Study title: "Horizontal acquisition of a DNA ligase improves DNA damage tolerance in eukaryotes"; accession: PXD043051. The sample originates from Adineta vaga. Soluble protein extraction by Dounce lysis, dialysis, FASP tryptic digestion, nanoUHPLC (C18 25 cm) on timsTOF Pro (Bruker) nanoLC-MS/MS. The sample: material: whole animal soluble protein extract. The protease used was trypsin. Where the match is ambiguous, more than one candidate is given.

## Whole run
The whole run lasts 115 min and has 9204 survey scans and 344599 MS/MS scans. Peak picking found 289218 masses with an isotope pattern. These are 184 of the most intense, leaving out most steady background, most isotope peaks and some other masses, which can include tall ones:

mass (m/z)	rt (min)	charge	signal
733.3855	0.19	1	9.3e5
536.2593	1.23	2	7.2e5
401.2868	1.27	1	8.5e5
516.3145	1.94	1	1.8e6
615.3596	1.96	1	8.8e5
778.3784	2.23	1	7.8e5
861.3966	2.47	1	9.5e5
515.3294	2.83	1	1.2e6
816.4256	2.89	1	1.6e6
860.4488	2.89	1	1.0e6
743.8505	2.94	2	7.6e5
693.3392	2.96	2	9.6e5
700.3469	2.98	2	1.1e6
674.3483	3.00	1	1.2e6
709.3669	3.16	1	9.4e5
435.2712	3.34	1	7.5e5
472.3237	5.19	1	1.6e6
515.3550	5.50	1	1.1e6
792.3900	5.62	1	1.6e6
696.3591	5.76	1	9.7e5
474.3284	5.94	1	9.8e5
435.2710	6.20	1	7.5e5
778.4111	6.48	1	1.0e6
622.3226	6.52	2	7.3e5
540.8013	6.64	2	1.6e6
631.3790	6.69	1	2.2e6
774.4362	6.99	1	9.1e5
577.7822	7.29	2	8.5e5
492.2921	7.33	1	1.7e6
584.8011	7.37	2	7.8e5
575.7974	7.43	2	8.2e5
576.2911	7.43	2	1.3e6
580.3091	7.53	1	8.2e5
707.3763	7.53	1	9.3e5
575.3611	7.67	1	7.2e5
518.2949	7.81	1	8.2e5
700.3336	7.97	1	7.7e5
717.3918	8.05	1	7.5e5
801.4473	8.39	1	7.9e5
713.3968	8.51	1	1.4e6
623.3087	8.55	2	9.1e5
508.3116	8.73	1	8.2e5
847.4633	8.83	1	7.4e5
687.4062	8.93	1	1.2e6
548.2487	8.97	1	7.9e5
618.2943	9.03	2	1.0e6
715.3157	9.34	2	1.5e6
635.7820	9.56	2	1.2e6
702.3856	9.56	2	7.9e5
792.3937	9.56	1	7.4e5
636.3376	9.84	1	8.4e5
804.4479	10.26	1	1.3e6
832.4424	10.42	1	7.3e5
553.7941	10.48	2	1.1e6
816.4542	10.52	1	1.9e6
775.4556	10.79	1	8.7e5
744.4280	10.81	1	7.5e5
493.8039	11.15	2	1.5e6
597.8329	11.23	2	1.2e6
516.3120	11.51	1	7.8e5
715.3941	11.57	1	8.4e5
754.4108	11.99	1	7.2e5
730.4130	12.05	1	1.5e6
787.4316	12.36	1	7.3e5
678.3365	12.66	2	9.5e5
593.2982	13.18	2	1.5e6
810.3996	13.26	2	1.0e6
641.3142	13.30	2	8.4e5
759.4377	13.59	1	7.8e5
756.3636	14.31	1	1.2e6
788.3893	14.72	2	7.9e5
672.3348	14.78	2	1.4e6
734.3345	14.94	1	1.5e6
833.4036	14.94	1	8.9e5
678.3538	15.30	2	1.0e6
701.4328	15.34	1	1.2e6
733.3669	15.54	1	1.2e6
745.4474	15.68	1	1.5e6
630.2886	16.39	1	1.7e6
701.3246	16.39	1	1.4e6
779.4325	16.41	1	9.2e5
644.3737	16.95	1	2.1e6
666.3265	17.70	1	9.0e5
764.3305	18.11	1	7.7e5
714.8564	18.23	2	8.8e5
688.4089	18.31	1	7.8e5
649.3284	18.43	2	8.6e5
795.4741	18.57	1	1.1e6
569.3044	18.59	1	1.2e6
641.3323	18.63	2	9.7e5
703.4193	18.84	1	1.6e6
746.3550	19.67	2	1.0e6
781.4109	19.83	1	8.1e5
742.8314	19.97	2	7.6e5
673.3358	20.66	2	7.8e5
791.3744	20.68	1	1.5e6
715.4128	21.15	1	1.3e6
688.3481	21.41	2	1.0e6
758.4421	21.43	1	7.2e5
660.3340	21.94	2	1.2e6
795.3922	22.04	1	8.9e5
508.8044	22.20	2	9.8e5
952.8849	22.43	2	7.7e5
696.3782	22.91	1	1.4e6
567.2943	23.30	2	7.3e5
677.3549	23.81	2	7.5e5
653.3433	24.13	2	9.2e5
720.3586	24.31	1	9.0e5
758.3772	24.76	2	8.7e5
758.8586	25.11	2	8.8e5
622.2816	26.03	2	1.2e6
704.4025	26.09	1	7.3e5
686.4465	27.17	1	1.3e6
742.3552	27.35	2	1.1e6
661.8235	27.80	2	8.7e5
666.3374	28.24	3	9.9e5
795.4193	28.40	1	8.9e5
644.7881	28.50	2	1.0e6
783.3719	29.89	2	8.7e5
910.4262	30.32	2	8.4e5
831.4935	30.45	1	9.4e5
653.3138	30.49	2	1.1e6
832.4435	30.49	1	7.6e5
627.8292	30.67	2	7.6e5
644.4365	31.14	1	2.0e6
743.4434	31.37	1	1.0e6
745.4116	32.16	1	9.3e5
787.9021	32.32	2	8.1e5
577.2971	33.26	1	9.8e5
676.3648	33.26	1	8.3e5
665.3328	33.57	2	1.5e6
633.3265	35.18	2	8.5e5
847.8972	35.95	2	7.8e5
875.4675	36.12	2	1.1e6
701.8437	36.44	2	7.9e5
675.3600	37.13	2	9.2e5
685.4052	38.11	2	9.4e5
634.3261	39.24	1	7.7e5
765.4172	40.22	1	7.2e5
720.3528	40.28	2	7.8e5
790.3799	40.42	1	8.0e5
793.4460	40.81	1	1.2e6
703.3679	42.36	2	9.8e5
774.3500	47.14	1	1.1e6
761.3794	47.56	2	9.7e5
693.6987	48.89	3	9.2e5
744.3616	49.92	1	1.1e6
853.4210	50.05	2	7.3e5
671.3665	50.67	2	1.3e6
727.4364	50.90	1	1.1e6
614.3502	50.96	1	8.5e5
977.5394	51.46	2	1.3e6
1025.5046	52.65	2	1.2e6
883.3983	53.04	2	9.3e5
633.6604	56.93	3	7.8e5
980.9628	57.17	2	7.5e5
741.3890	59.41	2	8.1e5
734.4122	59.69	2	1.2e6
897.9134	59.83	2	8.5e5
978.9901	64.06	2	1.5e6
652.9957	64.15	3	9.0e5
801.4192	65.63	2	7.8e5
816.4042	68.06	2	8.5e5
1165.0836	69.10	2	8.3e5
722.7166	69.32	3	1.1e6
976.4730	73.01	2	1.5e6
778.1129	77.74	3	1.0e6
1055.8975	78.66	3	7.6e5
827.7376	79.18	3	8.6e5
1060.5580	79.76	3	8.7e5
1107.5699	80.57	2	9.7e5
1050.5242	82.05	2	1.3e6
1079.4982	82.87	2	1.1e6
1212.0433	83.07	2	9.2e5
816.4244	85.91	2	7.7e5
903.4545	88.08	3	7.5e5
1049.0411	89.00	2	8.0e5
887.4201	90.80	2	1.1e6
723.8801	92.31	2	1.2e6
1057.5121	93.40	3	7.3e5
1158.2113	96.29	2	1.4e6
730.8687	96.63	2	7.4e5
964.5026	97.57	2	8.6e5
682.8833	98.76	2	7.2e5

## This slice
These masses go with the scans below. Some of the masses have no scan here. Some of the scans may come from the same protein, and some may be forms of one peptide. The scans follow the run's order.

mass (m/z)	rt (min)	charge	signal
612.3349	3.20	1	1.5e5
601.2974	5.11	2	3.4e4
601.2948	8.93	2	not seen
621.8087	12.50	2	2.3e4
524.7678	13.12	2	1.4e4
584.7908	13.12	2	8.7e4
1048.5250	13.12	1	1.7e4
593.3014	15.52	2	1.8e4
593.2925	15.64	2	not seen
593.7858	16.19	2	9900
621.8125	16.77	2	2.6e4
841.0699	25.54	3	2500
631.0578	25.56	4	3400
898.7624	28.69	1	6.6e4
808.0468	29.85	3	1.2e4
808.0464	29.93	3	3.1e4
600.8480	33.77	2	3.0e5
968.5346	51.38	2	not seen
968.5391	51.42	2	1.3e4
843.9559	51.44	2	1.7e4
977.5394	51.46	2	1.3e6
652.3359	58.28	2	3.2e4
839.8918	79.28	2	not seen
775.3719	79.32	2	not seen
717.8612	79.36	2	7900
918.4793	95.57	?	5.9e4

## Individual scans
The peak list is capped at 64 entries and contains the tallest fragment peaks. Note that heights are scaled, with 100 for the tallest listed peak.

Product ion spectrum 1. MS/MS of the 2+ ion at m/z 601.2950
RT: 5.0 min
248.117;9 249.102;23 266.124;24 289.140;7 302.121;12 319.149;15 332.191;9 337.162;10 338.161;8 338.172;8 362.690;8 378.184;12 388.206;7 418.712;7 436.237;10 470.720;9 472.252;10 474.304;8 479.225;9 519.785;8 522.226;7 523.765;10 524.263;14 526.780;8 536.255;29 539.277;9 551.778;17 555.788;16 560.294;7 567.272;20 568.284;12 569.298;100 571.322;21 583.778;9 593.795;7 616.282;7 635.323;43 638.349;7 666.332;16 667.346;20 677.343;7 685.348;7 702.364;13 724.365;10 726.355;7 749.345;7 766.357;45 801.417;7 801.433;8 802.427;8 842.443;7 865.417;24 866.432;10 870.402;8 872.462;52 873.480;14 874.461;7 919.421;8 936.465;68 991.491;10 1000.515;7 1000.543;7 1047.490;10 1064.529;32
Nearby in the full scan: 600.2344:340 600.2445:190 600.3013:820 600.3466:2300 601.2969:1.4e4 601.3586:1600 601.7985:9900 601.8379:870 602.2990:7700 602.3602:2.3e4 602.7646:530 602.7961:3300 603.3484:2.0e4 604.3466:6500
Candidate sequences:
  HQAVMVGM[Oxidation]GQK (prob. 99%)
Peak labels: 248.117 [b2-H2O], 249.102 [b2-NH3], 266.124 [b2], 319.149 [b3-H2O], 332.191 [y3], 337.162 [b3], 436.237 [b4], 472.252 [y5-CH4SO], 479.225 [y4], 536.255 [y5], 539.277 [a5], 567.272 [b5], 569.298 [parent-CH4SO++], 571.322 [y6-CH4SO], 635.323 [y6], 638.349 [a6], 666.332 [b6], 702.364 [y7-CH4SO], 749.345 [y7-NH3], 766.357 [y7], 801.433 [y8-CH4SO], 865.417 [y8], 870.402 [b8], 872.462 [y9-CH4SO], 919.421 [y9-NH3], 936.465 [y9], 1047.490 [y10-NH3], 1064.529 [y10]

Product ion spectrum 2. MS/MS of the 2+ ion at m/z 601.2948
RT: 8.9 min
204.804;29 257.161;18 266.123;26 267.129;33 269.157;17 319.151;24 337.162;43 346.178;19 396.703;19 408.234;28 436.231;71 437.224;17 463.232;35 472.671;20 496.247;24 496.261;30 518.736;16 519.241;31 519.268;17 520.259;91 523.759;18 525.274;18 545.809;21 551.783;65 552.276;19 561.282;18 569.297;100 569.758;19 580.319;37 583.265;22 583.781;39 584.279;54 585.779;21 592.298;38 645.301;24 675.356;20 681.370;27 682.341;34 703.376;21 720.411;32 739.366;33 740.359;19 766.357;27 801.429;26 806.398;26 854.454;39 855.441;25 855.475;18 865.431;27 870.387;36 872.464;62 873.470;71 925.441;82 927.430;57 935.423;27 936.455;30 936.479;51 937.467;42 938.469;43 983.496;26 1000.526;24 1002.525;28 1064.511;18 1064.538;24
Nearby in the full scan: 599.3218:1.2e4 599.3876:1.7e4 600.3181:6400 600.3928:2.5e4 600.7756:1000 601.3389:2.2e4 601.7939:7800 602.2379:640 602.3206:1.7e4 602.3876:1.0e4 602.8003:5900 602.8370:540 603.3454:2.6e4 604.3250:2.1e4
The same precursor as scan 1, but 4 min later. A modification may sit on another residue here, which would move the fragments between the two sites. Shared peaks include that scan's b2, b3, b4, b8, y7, y8, y9 and y10.
Candidate sequences:
  HQAVM[Oxidation]VGMGQK (prob. 99%)
Peak labels: 257.161 [y2-H2O], 266.123 [b2], 319.151 [b3-H2O], 337.162 [b3], 346.178 [int. VM[Oxidation]V], 408.234 [a4], 436.231 [b4], 463.232 [y4], 519.241 [b10-H2O++], 519.268 [b5-CH4SO], 520.259 [y5], 569.297 [parent-CH4SO++], 583.265 [b5], 592.298 [parent-H2O++], 675.356 [b7-CH4SO], 682.341 [b6], 739.366 [b7], 766.357 [y7], 801.429 [y8-CH4SO], 806.398 [b8-CH4SO], 865.431 [y8], 870.387 [b8], 872.464 [y9-CH4SO], 927.430 [b9], 936.455 [y9], 1000.526 [y10-CH4SO], 1064.511 [y10]

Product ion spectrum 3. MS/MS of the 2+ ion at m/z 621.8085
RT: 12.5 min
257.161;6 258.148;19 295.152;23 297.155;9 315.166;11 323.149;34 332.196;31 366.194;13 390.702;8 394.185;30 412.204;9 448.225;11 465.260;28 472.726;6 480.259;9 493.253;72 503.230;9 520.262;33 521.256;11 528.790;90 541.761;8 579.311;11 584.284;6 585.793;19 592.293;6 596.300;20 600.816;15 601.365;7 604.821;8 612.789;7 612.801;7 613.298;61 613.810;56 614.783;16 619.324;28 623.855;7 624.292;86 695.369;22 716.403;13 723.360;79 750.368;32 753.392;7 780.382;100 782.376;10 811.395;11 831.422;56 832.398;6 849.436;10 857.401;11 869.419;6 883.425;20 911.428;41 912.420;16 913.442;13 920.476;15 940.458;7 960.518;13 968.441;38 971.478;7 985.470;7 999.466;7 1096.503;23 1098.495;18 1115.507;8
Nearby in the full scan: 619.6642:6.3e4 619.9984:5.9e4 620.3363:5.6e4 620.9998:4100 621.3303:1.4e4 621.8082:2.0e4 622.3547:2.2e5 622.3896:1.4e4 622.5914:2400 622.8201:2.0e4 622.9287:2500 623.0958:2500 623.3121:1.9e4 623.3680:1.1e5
Candidate sequences:
  H[Carbamidomethyl]QAVMVGMGQK (prob. 45%)
  [Carbamidomethyl]-HQAVMVGMGQK (prob. 25%)
Localization is not certain.
Peak labels, assuming the first: 257.161 [y2-H2O], 258.148 [y2-NH3], 295.152 [a2], 315.166 [y3-NH3], 323.149 [b2], 332.196 [y3], 366.194 [a3], 390.702 [b7++], 394.185 [b3], 465.260 [a4], 493.253 [b4], 503.230 [y5-NH3], 520.262 [y5], 596.300 [a5], 612.801 [parent-H2O++], 613.298 [parent-NH3++], 619.324 [y6], 624.292 [b5], 695.369 [a6], 723.360 [b6], 750.368 [y7], 780.382 [b7], 832.398 [y8-NH3], 849.436 [y8], 883.425 [a8], 911.428 [b8], 920.476 [y9], 940.458 [a9], 968.441 [b9], 1096.503 [b10]

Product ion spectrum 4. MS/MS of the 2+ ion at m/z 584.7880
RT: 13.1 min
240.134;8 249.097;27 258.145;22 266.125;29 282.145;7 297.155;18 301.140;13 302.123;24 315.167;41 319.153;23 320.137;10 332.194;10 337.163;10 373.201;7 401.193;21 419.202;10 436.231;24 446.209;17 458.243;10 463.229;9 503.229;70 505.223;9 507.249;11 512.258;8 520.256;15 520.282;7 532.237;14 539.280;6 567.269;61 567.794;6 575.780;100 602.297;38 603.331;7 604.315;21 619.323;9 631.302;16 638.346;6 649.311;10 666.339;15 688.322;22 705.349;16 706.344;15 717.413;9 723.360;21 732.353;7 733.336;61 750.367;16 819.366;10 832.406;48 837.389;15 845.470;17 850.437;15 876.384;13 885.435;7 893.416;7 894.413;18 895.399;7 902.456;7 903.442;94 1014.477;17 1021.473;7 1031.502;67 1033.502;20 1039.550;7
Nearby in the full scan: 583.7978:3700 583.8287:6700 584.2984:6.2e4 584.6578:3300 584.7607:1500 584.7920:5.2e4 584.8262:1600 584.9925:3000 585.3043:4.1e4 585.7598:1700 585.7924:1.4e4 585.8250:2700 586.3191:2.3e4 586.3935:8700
Candidate sequences: no confident match

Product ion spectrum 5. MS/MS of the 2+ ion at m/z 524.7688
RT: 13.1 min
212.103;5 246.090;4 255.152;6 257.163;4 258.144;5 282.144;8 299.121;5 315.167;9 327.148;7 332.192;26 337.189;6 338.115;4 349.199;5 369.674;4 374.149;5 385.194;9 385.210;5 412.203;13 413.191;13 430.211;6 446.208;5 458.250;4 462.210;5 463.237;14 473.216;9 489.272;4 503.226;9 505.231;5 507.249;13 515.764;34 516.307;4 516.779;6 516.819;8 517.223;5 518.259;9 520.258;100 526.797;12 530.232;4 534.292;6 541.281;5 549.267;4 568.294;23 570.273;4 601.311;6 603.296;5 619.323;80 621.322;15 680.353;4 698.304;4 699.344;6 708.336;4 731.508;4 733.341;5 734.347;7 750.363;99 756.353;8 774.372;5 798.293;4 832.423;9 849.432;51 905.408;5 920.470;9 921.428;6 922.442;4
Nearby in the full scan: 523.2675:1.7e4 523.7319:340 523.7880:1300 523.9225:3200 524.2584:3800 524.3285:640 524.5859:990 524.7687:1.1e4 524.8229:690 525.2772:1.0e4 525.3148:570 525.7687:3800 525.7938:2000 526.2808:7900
Compared with scan 2, this peptide measures about 153.05 Da lighter. Shared peaks include scan 2's y4 and y5. Moved by the same mass: scan 2's b5 to 430.211 (b4 here), b9 to 774.372 (b8 here).
Candidate sequences:
  QAVMVGMGQK (prob. 99%)
Peak labels: 246.090 [int. GMG], 258.144 [y2-NH3], 282.144 [b3-NH3], 315.167 [y3-NH3], 332.192 [y3], 374.149 [int. GMGQ], 412.203 [b4-H2O], 413.191 [b4-NH3], 430.211 [b4], 446.208 [y4-NH3], 463.237 [y4], 503.226 [y5-NH3], 515.764 [parent-H2O++], 520.258 [y5], 568.294 [b6-H2O], 619.323 [y6], 733.341 [y7-NH3], 750.363 [y7], 756.353 [b8-H2O], 774.372 [b8], 849.432 [y8], 920.470 [y9]

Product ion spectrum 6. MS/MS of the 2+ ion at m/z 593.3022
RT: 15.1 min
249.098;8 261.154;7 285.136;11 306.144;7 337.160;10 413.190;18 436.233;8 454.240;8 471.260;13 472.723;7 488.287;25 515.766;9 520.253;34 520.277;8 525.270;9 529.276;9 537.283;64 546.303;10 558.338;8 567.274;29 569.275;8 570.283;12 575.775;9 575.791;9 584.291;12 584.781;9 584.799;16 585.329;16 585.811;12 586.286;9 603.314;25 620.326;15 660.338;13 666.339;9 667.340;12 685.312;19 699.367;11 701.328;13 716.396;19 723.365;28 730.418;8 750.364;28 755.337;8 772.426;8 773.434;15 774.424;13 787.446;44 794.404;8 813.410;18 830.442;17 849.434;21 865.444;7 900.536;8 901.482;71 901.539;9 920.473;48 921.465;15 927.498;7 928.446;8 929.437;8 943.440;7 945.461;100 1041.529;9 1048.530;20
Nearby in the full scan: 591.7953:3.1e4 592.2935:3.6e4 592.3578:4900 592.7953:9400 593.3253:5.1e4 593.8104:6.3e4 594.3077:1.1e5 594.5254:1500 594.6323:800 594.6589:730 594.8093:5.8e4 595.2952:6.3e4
Relative to scan 2, the neutral mass is about 15.99 Da lighter. Shared peaks include that scan's b3, b4 and y5. Shifted by that mass: that scan's b5 to 567.274, b6 to 666.339, b7 to 723.365, y7 to 750.364, y8 to 849.434.
Candidate sequences:
  HQAVMVGMGQK (prob. 99%)
Peak labels: 249.098 [b2-NH3], 337.160 [b3], 436.233 [b4], 520.253 [y5], 567.274 [b5], 584.291 [parent-H2O++], 584.781 [parent-NH3++], 666.339 [b6], 723.365 [b7], 750.364 [y7], 849.434 [y8], 920.473 [y9], 1048.530 [y10]

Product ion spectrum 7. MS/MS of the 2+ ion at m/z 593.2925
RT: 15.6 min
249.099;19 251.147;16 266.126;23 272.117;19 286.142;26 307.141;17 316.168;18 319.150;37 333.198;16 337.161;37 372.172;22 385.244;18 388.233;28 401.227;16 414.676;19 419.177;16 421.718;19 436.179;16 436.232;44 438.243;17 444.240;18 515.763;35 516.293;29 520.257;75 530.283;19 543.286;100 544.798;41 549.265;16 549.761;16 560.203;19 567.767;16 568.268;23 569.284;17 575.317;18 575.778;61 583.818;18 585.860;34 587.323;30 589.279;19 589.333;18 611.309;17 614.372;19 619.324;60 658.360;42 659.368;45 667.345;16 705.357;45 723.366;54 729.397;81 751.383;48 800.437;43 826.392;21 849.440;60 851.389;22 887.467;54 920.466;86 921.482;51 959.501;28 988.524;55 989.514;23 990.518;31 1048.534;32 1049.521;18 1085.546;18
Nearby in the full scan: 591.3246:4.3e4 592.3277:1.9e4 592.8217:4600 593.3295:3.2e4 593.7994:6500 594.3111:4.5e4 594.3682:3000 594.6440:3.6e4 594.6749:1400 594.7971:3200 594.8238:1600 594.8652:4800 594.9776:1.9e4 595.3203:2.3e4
Same precursor as scan 6. Shared peaks include that scan's b3, b4, b7, y5, y8, y9 and y10.
Candidate sequences:
  HQAVMVGMGQK (prob. 90%)
Peak labels: 249.099 [b2-NH3], 266.126 [b2], 319.150 [b3-H2O], 337.161 [b3], 401.227 [int. AVMV], 419.177 [int. MVGM], 436.232 [b4], 520.257 [y5], 549.265 [b5-H2O], 619.324 [y6], 705.357 [b7-H2O], 723.366 [b7], 849.440 [y8], 920.466 [y9], 1048.534 [y10]

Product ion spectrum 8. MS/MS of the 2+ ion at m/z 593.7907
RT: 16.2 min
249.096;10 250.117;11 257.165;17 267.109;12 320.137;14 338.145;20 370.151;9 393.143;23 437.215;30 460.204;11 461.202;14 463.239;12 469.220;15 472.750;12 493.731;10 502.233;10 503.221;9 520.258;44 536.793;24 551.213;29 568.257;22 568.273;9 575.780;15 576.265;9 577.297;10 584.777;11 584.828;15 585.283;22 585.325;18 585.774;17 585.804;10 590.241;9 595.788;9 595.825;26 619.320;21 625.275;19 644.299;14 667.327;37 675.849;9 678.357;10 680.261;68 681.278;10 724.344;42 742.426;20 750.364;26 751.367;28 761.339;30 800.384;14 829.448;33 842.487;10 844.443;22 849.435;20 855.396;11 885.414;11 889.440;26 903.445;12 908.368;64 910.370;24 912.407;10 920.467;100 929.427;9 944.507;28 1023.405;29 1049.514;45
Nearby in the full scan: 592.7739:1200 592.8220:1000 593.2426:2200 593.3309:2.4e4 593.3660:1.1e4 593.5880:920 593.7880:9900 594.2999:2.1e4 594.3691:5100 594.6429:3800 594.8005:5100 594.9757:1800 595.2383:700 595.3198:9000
Relative to scan 6, the neutral mass is about 0.98 Da heavier. The peaks in common include scan 6's y5, y7, y8 and y9. Shifted by that mass: scan 6's b3 to 338.145, b4 to 437.215, b5 to 568.257, b6 to 667.327, b7 to 724.344.
Candidate sequences:
  HQ[Deamidated]AVMVGMGQK (prob. 99%)
Peak labels: 249.096 [b2-H2O], 267.109 [b2], 320.137 [b3-H2O], 338.145 [b3], 437.215 [b4], 463.239 [y4], 503.221 [y5-NH3], 520.258 [y5], 568.257 [b5], 584.777 [parent-H2O++], 585.283 [parent-NH3++], 619.320 [y6], 667.327 [b6], 724.344 [b7], 750.364 [y7], 849.435 [y8], 855.396 [b8], 903.445 [y9-NH3], 912.407 [b9], 920.467 [y9], 1049.514 [y10]

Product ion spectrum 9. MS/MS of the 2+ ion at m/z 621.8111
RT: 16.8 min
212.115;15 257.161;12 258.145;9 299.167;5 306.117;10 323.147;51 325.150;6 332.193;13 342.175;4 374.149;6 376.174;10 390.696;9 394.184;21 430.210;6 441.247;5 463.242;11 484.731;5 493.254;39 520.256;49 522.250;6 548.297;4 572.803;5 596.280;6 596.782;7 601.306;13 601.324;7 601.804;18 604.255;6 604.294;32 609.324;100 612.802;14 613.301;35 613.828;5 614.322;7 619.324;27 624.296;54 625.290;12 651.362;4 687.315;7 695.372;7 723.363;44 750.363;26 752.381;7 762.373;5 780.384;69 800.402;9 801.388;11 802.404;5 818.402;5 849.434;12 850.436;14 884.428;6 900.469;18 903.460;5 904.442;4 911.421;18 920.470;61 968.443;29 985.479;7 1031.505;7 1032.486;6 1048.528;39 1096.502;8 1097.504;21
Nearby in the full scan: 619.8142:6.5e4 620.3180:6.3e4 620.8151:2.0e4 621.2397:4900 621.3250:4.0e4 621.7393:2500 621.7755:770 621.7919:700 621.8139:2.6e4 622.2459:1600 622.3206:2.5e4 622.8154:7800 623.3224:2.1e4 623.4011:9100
Against scan 6, this peptide measures about 57.02 Da heavier. Recurring here: scan 6's y5, y7, y8, y9 and y10. Shifted by that mass: scan 6's b3 to 394.184, b4 to 493.254, b5 to 624.296, b6 to 723.363, b7 to 780.384.
Candidate sequences:
  H[Carbamidomethyl]QAVMVGMGQK (prob. 80%)
  [Carbamidomethyl]-HQAVMVGMGQK (prob. 10%)
Localization is not certain.
Peak labels, assuming the first: 257.161 [y2-H2O], 258.145 [y2-NH3], 306.117 [b2-NH3], 323.147 [b2], 332.193 [y3], 374.149 [int. GMGQ], 376.174 [b3-H2O], 390.696 [b7++], 394.184 [b3], 430.210 [int. QAVM], 463.242 [y4], 484.731 [b9++], 493.254 [b4], 520.256 [y5], 612.802 [parent-H2O++], 613.301 [parent-NH3++], 619.324 [y6], 624.296 [b5], 695.372 [a6], 723.363 [b6], 750.363 [y7], 762.373 [b7-H2O], 780.384 [b7], 849.434 [y8], 911.421 [b8], 920.470 [y9], 968.443 [b9], 1031.505 [y10-NH3], 1048.528 [y10], 1096.502 [b10]

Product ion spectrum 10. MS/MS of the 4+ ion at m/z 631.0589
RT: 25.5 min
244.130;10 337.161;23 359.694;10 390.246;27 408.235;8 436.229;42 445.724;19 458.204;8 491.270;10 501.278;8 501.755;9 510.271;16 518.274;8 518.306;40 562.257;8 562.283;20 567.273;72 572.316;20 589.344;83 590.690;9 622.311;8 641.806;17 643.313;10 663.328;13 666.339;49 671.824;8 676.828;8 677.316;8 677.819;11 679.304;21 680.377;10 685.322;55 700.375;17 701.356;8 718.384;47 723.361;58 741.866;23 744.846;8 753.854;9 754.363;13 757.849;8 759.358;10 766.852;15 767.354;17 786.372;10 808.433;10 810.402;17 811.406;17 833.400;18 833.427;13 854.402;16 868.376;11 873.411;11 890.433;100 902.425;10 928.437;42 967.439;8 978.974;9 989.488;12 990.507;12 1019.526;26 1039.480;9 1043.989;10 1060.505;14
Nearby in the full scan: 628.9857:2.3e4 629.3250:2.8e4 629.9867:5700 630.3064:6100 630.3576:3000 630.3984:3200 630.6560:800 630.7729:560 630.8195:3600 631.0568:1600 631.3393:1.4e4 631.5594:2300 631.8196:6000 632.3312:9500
Against scan 6, the neutral mass is about 1335.62 Da heavier. Recurring here: scan 6's b3, b4, b5, b6 and b7.
Candidate sequences:
  HQAVMVGMGQKDSYVGDEAQSKR (prob. 99%)
Peak labels: 244.130 [int. KD], 337.161 [b3], 359.694 [y6++], 390.246 [y3], 408.235 [a4], 436.229 [b4], 445.724 [y8++], 501.278 [y4-NH3], 518.306 [y4], 567.273 [b5], 572.316 [y5-NH3], 589.344 [y5], 641.806 [b12++], 666.339 [b6], 677.819 [y12++], 685.322 [b13++], 700.375 [y6-H2O], 701.356 [y6-NH3], 718.384 [y6], 723.361 [b7], 741.866 [y13++], 757.849 [b14-H2O++], 766.852 [b14++], 767.354 [b14++ M+1], 833.400 [y7], 854.402 [b8], 873.411 [y8-NH3], 890.433 [y8], 902.425 [b17++], 928.437 [y17++], 989.488 [y9], 1039.480 [b10]

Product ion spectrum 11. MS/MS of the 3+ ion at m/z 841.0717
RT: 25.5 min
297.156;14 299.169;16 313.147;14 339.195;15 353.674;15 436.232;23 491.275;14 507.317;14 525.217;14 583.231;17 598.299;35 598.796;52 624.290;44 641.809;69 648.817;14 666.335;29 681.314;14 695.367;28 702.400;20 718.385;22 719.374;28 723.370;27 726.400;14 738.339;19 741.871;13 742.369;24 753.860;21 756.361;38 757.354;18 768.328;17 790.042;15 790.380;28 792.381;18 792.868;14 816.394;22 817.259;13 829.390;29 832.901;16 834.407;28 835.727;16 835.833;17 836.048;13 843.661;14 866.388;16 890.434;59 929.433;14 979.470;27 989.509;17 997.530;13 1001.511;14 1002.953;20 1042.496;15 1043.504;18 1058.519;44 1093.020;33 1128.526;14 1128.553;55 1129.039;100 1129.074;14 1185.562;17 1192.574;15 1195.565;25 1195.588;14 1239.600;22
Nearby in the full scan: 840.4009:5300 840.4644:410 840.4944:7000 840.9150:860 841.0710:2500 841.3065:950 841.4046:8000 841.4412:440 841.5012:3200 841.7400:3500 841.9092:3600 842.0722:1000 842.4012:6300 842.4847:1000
The same neutral mass as scan 10, in a different charge state and at about the same time. Recurring here: scan 10's b4, b6, b7, b12++, y6, y8, y9 and y13++.
Candidate sequences:
  HQAVMVGMGQKDSYVGDEAQSKR (prob. 99%)
Peak labels: 353.674 [b7-NH3++], 436.232 [b4], 641.809 [b12++], 666.335 [b6], 695.367 [a7], 718.385 [y6], 723.370 [b7], 741.871 [y13++], 816.394 [b15++], 834.407 [y15++], 890.434 [y8], 989.509 [y9], 1043.504 [y19++], 1093.020 [y20++], 1128.553 [y21++], 1192.574 [y22++], 1239.600 [y11]

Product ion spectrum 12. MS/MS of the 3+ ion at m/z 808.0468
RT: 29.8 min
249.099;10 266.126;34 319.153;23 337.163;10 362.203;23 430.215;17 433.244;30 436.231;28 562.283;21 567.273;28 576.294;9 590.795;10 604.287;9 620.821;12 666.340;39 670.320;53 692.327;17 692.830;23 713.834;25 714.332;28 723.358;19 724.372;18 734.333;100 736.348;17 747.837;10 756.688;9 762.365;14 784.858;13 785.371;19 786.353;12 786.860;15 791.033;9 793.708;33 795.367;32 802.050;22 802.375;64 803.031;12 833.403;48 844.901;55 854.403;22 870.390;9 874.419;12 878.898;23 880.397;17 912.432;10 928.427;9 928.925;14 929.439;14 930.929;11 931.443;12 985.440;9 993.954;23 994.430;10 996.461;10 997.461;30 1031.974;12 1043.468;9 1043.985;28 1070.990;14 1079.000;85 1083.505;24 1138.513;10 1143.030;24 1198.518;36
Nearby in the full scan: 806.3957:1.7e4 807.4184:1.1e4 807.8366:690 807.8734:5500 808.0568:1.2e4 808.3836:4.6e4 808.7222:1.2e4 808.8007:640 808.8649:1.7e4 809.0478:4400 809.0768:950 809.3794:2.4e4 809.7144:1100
Against scan 11, this peptide measures about 99.07 Da lighter. The peaks in common include that scan's b4, b6 and b7. Moved by the same mass, divided by the ion's charge: scan 11's y13++ to 692.327 (y12++ here), y15++ to 784.858 (y14++ here), y19++ to 993.954 (y18++ here), y20++ to 1043.468 (y19++ here), y21++ to 1079.000 (y20++ here).
Candidate sequences:
  HQAVMVGMGQK[Carbamidomethyl]DSYVGDEAQSK (prob. 90%)
Peak labels: 249.099 [b2-NH3], 266.126 [b2], 319.153 [b3-H2O], 337.163 [b3], 362.203 [y3], 430.215 [int. QAVM], 433.244 [y4], 436.231 [b4], 562.283 [y5], 567.273 [b5], 604.287 [b11-NH3++], 666.340 [b6], 670.320 [b12++], 692.327 [y12++], 692.830 [y12++ M+1], 713.834 [b13++], 714.332 [b13++ M+1], 723.358 [b7], 734.333 [y7], 747.837 [y13-NH3++], 784.858 [y14++], 786.353 [b14-H2O++], 786.860 [b14-NH3++], 795.367 [b14++], 802.050 [parent-H2O+++], 802.375 [parent-NH3+++], 833.403 [y8], 844.901 [b15++], 854.403 [b8], 870.390 [y16-NH3++], 878.898 [y16++], 928.427 [y17++], 928.925 [y17++ M+1], 930.929 [b17++], 985.440 [y18-NH3++], 993.954 [y18++], 996.461 [y9], 1043.468 [y19++], 1079.000 [y20++], 1083.505 [y10], 1138.513 [b21++], 1143.030 [y21++], 1198.518 [y11]

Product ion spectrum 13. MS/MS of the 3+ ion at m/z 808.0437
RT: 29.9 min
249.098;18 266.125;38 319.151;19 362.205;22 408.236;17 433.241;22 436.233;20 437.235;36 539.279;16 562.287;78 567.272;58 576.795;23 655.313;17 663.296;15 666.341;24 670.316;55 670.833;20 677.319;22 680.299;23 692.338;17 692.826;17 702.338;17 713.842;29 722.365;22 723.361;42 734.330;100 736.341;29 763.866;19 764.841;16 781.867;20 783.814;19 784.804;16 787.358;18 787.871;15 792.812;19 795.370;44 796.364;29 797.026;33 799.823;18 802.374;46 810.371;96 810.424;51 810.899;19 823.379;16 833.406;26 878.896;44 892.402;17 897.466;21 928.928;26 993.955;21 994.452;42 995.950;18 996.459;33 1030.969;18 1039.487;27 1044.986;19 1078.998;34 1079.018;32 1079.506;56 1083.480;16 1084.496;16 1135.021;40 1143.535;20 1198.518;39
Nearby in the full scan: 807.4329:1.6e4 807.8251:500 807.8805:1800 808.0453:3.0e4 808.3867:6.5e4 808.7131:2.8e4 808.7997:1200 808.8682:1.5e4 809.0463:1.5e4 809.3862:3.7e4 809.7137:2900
Same precursor as scan 12 and at about the same time. Recurring here: that scan's y5, y7, y8, y9, y11, y16++, y18++ and y20++.
Candidate sequences:
  HQAVMVGMGQK[Carbamidomethyl]DSYVGDEAQSK (prob. 75%)
Peak labels: 249.098 [b2-NH3], 266.125 [b2], 319.151 [b3-H2O], 362.205 [y3], 408.236 [a4], 433.241 [y4], 436.233 [b4], 539.279 [a5], 562.287 [y5], 567.272 [b5], 666.341 [b6], 670.316 [b12++], 677.319 [y6], 713.842 [b13++], 723.361 [b7], 734.330 [y7], 795.370 [b14++], 802.374 [parent-NH3+++], 833.406 [y8], 878.896 [y16++], 993.955 [y18++], 994.452 [y18++ M+1], 996.459 [y9], 1030.969 [b19++], 1039.487 [b10], 1078.998 [y20++], 1079.506 [y20++ M+1], 1083.480 [y10], 1198.518 [y11]

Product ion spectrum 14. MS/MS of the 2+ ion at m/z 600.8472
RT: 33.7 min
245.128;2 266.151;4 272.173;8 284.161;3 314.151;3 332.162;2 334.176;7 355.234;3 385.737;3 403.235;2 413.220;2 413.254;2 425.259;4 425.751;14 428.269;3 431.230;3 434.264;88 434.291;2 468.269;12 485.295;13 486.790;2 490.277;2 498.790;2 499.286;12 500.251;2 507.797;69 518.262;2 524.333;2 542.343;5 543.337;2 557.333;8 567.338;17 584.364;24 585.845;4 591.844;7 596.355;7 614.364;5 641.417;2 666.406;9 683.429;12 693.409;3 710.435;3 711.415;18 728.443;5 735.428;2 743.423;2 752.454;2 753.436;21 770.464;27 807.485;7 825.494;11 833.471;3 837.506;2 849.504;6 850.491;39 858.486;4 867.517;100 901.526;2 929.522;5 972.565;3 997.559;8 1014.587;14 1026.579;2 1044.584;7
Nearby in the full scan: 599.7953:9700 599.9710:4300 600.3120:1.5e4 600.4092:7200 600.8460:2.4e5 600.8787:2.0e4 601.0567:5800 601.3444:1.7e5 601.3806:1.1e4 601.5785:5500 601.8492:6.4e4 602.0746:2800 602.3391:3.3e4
Candidate sequences:
  SVFPSVVGRPR (prob. 99%)
Peak labels: 245.128 [int. FP], 266.151 [int. PSV-H2O], 272.173 [y2], 284.161 [int. PSV], 314.151 [int. FPS-H2O], 332.162 [int. FPS], 334.176 [b3], 385.737 [y7++], 403.235 [a4], 413.220 [b4-H2O], 425.259 [y8-H2O++], 425.751 [y8-NH3++], 428.269 [y3], 431.230 [b4], 434.264 [y8++], 468.269 [y4-NH3], 485.295 [y4], 498.790 [y9-H2O++], 499.286 [y9-NH3++], 500.251 [b5-H2O], 507.797 [y9++], 518.262 [b5], 557.333 [y10++], 567.338 [y5-NH3], 584.364 [y5], 591.844 [parent-H2O++], 596.355 [int. PSVVGR], 666.406 [y6-NH3], 683.429 [y6], 752.454 [y7-H2O], 753.436 [y7-NH3], 770.464 [y7], 849.504 [y8-H2O], 850.491 [y8-NH3], 867.517 [y8], 901.526 [a9], 929.522 [b9], 997.559 [y9-NH3], 1014.587 [y9], 1026.579 [b10]

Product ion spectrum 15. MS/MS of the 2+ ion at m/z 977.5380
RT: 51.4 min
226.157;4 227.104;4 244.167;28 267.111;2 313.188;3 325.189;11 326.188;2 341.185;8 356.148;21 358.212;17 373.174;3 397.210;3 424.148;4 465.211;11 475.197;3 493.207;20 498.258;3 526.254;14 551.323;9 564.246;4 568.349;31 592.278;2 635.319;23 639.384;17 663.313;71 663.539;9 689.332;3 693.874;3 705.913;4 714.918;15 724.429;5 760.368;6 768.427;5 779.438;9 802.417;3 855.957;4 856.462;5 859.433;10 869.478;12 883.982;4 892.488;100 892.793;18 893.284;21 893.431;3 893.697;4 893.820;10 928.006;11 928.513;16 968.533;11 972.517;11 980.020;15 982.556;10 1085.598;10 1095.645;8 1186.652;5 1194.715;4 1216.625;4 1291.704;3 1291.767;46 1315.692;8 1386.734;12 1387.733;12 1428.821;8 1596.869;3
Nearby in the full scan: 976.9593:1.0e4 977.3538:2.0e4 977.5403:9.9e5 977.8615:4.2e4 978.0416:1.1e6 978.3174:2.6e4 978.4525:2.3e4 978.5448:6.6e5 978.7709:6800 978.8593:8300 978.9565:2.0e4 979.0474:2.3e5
Candidate sequences:
  VAPEEHPVLLTEAPLNPK (prob. 80%)
  VAPEEHPVLITEAPLNPK (prob. 20%)
The I/L forms fit the peaks equally well.
Peak labels, assuming the first: 226.157 [y2-H2O], 227.104 [int. PE], 244.167 [y2], 267.111 [int. EH], 325.189 [int. PLN], 341.185 [y3-NH3], 356.148 [int. PEE], 358.212 [y3], 397.210 [b4], 493.207 [int. PEEH], 498.258 [a5], 526.254 [b5], 551.323 [y5-NH3], 568.349 [y5], 635.319 [a6], 639.384 [y6], 663.313 [b6], 689.332 [int. PEEHPV], 693.874 [b13++], 705.913 [y13-H2O++], 714.918 [y13++], 760.368 [b7], 768.427 [y7], 779.438 [y14++], 855.957 [b16++], 856.462 [b16++ M+1], 859.433 [b8], 869.478 [y8], 883.982 [y16-NH3++], 892.488 [y16++], 928.006 [y17++], 928.513 [y17++ M+1], 968.533 [parent-H2O++], 972.517 [b9], 982.556 [y9], 1085.598 [b10], 1095.645 [y10], 1186.652 [b11], 1194.715 [y11], 1291.767 [y12], 1315.692 [b12], 1386.734 [b13], 1387.733 [b13 M+1], 1428.821 [y13], 1596.869 [b15]

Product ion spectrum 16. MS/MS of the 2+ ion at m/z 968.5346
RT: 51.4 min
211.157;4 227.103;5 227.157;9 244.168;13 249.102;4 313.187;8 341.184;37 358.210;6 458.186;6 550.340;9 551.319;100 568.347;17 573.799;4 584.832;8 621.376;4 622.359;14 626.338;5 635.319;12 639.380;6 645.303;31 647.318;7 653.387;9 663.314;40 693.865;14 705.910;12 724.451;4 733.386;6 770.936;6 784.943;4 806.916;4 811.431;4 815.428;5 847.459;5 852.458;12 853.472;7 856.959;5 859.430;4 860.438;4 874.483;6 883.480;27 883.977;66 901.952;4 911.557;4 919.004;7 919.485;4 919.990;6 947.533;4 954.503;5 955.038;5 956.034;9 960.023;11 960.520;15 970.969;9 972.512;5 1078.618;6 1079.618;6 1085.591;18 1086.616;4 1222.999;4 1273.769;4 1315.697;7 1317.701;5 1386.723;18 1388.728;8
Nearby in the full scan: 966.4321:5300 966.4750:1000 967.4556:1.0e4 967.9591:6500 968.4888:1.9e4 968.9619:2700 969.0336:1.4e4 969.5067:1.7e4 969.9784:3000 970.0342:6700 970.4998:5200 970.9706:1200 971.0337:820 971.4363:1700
Candidate sequences: none found

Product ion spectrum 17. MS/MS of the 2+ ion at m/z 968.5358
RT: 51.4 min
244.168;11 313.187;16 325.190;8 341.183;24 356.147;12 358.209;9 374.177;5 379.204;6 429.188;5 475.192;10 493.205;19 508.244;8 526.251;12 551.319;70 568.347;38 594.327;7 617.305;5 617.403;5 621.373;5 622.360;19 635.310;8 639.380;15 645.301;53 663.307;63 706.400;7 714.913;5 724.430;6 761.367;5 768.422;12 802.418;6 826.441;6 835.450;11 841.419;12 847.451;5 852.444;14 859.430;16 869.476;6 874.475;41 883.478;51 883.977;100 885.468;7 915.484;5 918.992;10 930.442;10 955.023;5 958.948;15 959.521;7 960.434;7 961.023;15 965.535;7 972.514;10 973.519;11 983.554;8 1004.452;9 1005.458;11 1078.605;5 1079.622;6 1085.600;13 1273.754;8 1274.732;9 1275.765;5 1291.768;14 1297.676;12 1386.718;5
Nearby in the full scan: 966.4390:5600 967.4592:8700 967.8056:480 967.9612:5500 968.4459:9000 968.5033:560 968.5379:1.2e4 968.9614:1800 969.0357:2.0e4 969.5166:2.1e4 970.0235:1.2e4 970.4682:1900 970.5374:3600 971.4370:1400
Candidate sequences: no peptide assigned

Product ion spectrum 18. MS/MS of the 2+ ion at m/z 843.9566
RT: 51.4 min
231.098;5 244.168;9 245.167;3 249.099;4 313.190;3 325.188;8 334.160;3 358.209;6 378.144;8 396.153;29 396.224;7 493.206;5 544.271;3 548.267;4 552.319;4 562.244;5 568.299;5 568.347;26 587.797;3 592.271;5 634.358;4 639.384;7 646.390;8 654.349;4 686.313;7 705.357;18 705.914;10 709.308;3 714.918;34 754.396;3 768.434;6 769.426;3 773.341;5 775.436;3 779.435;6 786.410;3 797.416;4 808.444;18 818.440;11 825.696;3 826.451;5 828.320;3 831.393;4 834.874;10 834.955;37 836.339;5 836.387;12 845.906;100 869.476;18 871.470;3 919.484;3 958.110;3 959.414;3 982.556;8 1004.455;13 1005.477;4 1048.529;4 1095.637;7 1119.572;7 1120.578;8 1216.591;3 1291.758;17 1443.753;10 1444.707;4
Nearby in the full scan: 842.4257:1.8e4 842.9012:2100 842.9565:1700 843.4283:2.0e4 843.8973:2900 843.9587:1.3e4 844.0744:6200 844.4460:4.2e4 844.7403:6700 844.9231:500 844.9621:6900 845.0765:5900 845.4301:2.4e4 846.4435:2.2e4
Candidate sequences:
  EEHPVLLTEAPLNPK (prob. 80%)
  EEHPVLITEAPLNPK (prob. 20%)
The I/L forms fit the peaks equally well.
Peak labels, assuming the first: 231.098 [a2], 244.168 [y2], 325.188 [int. PLN], 358.209 [y3], 378.144 [b3-H2O], 396.153 [b3], 396.224 [int. APLN], 493.206 [b4], 568.347 [y5], 592.271 [b5], 639.384 [y6], 646.390 [y12++], 705.357 [b6], 705.914 [y13-H2O++], 714.918 [y13++], 768.434 [y7], 779.435 [y14++], 818.440 [b7], 834.955 [parent-H2O++], 869.476 [y8], 919.484 [b8], 982.556 [y9], 1048.529 [b9], 1095.637 [y10], 1119.572 [b10], 1120.578 [b10 M+1], 1291.758 [y12], 1443.753 [b13]

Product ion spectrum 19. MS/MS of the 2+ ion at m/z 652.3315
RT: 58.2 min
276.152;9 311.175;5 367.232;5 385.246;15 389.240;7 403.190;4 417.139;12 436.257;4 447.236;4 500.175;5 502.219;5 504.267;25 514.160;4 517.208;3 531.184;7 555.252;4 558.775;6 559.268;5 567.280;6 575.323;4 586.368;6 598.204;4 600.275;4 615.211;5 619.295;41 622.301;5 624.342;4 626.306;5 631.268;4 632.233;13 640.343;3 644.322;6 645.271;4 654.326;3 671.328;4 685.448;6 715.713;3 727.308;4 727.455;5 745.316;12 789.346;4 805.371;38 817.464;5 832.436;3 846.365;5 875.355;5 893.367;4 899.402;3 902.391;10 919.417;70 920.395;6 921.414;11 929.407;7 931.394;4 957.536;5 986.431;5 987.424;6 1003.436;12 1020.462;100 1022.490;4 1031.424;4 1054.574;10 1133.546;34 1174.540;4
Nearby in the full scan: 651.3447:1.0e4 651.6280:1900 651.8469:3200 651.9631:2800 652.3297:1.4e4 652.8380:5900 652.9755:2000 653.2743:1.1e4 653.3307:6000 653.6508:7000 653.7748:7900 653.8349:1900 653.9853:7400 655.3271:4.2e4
Candidate sequences:
  GIITNWDDIEK (prob. 99%)
Peak labels: 276.152 [y2], 367.232 [b4-H2O], 385.246 [b4], 389.240 [y3], 403.190 [y6++], 417.139 [int. WDD], 502.219 [y8-NH3++], 504.267 [y4], 517.208 [int. TNWD], 531.184 [int. NWDD], 567.280 [y9++], 619.295 [y5], 805.371 [y6], 902.391 [y7-NH3], 919.417 [y7], 1003.436 [y8-NH3], 1020.462 [y8], 1133.546 [y9]

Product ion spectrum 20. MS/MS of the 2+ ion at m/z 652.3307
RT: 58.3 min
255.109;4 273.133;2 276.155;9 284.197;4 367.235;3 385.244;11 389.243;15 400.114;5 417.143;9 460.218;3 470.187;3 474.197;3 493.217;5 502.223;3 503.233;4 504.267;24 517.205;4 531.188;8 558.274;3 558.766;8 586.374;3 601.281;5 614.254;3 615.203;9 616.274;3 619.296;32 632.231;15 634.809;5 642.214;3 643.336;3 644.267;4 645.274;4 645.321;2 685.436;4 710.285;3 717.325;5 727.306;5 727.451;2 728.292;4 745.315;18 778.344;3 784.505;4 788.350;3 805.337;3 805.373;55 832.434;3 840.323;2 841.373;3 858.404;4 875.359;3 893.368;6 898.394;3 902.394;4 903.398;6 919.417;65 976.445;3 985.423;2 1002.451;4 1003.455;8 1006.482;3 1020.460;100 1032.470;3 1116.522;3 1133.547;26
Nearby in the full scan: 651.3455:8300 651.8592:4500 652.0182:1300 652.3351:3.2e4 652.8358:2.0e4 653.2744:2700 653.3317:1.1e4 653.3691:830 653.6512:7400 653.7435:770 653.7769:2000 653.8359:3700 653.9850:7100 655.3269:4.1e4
The same precursor as scan 19 and at about the same time. Recurring here: that scan's y2, y3, y4, y5, y6, y7, y8 and y9.
Candidate sequences:
  GIITNWDDIEK (prob. 99%)
Peak labels: 276.155 [y2], 284.197 [b3], 367.235 [b4-H2O], 385.244 [b4], 389.243 [y3], 417.143 [int. WDD], 460.218 [y7++], 502.223 [y8-NH3++], 504.267 [y4], 517.205 [int. TNWD], 558.274 [y9-H2O++], 558.766 [y9-NH3++], 601.281 [y5-H2O], 619.296 [y5], 788.350 [y6-NH3], 805.373 [y6], 898.394 [b8-NH3], 902.394 [y7-NH3], 919.417 [y7], 1002.451 [y8-H2O], 1020.460 [y8], 1116.522 [y9-NH3], 1133.547 [y9]

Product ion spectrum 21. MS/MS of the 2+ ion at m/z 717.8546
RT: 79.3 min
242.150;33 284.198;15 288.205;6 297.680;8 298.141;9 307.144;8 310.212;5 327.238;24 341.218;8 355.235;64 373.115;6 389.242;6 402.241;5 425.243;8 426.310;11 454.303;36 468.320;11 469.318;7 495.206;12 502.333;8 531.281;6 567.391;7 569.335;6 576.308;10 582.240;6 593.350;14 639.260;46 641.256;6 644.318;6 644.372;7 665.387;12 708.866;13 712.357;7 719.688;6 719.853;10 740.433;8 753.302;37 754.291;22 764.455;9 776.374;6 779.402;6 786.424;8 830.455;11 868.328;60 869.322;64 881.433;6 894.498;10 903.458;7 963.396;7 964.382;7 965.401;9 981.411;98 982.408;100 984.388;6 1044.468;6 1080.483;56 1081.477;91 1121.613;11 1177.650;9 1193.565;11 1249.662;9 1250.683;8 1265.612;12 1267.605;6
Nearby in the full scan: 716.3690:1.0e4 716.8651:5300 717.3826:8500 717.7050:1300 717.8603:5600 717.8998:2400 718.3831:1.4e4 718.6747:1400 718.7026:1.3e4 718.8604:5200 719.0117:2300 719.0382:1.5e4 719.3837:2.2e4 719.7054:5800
Candidate sequences:
  VAALVIDNGSGMC[Carbamidomethyl]K (prob. 50%)
  VAAIVIDNGSGMC[Carbamidomethyl]K (prob. 50%)
The I/L forms fit the peaks equally well.
Peak labels, assuming the first: 242.150 [b3], 284.198 [int. ALV], 307.144 [y2], 327.238 [a4], 355.235 [b4], 426.310 [a5], 454.303 [b5], 495.206 [y4], 567.391 [b6], 582.240 [y5], 639.260 [y6], 753.302 [y7], 868.328 [y8], 963.396 [y9-H2O], 964.382 [y9-NH3], 981.411 [y9], 982.408 [y9 M+1], 1080.483 [y10], 1193.565 [y11]

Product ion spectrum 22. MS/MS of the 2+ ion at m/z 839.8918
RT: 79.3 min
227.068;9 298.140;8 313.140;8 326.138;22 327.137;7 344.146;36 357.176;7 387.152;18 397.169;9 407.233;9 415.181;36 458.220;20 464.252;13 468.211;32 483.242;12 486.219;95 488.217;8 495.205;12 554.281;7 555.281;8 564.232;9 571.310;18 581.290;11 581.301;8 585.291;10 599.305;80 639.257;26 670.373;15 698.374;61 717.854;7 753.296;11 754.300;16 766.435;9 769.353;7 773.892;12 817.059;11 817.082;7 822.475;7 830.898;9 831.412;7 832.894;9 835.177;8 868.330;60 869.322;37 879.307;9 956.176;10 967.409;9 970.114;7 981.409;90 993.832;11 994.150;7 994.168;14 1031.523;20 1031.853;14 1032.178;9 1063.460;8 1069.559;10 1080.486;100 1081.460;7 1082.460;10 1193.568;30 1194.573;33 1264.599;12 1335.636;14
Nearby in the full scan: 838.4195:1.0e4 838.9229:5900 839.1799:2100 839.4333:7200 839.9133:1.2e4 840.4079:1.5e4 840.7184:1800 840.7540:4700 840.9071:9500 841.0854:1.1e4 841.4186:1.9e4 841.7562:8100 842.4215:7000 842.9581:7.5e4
Candidate sequences:
  EDVAAIVIDNGSGMC[Carbamidomethyl]K (prob. 99%)
Peak labels: 227.068 [b2-H2O], 326.138 [b3-H2O], 344.146 [b3], 357.176 [int. DVAA], 397.169 [b4-H2O], 415.181 [b4], 468.211 [b5-H2O], 486.219 [b5], 495.205 [y4], 564.232 [y5-H2O], 571.310 [a6], 581.290 [b6-H2O], 599.305 [b6], 639.257 [y6], 670.373 [a7], 698.374 [b7], 717.854 [y14++], 753.296 [y7], 830.898 [parent-H2O++], 868.330 [y8], 981.409 [y9], 1063.460 [y10-NH3], 1080.486 [y10], 1193.568 [y11], 1194.573 [y11 M+1], 1264.599 [y12], 1335.636 [y13]

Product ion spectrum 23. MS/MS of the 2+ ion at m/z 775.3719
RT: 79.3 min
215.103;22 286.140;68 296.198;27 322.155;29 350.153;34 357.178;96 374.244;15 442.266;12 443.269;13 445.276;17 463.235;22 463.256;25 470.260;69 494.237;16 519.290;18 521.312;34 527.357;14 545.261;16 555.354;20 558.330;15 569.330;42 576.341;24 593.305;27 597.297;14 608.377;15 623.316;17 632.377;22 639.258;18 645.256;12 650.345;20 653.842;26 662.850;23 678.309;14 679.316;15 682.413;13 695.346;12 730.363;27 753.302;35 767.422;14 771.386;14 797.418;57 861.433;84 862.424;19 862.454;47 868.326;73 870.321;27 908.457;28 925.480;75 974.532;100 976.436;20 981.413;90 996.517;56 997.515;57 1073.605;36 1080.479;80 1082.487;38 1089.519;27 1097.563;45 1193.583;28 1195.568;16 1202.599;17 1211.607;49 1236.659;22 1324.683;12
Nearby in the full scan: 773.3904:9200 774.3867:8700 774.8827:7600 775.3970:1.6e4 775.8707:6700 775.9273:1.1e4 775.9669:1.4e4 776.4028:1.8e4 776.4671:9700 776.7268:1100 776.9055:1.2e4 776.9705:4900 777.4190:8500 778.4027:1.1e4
Candidate sequences:
  DVAALVIDNGSGMC[Carbamidomethyl]K (prob. 50%)
  DVAAIVIDNGSGMC[Carbamidomethyl]K (prob. 50%)
The I/L forms fit the peaks equally well.
Peak labels, assuming the first: 215.103 [b2], 286.140 [b3], 357.178 [b4], 442.266 [a5], 470.260 [b5], 569.330 [b6], 639.258 [y6], 682.413 [b7], 753.302 [y7], 868.326 [y8], 981.413 [y9], 1080.479 [y10]

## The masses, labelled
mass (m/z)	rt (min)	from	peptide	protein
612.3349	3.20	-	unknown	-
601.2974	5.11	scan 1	HQAVMVGM[Oxidation]GQK	Actin (A0A814A413)
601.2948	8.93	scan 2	HQAVM[Oxidation]VGMGQK	Actin (A0A814A413)
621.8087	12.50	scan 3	H[Carbamidomethyl]QAVMVGMGQK (only a guess)	Actin (A0A814A413), if the peptide is right
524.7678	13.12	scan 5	QAVMVGMGQK	Actin (A0A814A413)
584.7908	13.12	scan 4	unknown	-
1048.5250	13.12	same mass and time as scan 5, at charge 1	QAVMVGMGQK	Actin (A0A814A413)
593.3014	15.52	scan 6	HQAVMVGMGQK	Actin (A0A814A413)
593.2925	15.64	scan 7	HQAVMVGMGQK	Actin (A0A814A413)
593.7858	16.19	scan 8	HQ[Deamidated]AVMVGMGQK	Actin (A0A814A413)
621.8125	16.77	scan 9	H[Carbamidomethyl]QAVMVGMGQK (site uncertain)	Actin (A0A814A413)
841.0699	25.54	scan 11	HQAVMVGMGQKDSYVGDEAQSKR	Actin (A0A814A413)
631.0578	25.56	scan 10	HQAVMVGMGQKDSYVGDEAQSKR	Actin (A0A814A413)
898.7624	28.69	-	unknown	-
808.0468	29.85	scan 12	HQAVMVGMGQK[Carbamidomethyl]DSYVGDEAQSK	Actin (A0A814A413)
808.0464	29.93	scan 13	HQAVMVGMGQK[Carbamidomethyl]DSYVGDEAQSK (uncertain)	Actin (A0A814A413), if the peptide is right
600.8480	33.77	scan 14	SVFPSVVGRPR	Actin (A0A814A413)
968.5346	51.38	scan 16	unknown	-
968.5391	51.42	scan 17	unknown	-
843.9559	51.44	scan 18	EEHPVLLTEAPLNPK (I or L uncertain)	Actin (A0A814A413)
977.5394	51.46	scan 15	VAPEEHPVLLTEAPLNPK (I or L uncertain)	Actin (A0A814A413)
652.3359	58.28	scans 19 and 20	GIITNWDDIEK	Actin (A0A814A413)
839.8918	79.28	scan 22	EDVAAIVIDNGSGMC[Carbamidomethyl]K	Actin (A0A814A413)
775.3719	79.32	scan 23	DVAALVIDNGSGMC[Carbamidomethyl]K (I or L uncertain)	Actin (A0A814A413)
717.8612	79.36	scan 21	VAALVIDNGSGMC[Carbamidomethyl]K (I or L uncertain)	Actin (A0A814A413)
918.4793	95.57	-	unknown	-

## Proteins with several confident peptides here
- Scans 1, 2, 5, 6, 7, 8, 9, 10, 11, 12, 14, 15, 18, 19, 20, 21, 22 and 23: 11 peptides of Actin (EDS130_LOCUS10977, A0A814A413, Adineta ricciae). These scans cover residues 4-19, 30-63, 75-85 and 97-114 of its 376 residues. Scans 3 and 13 may belong here too.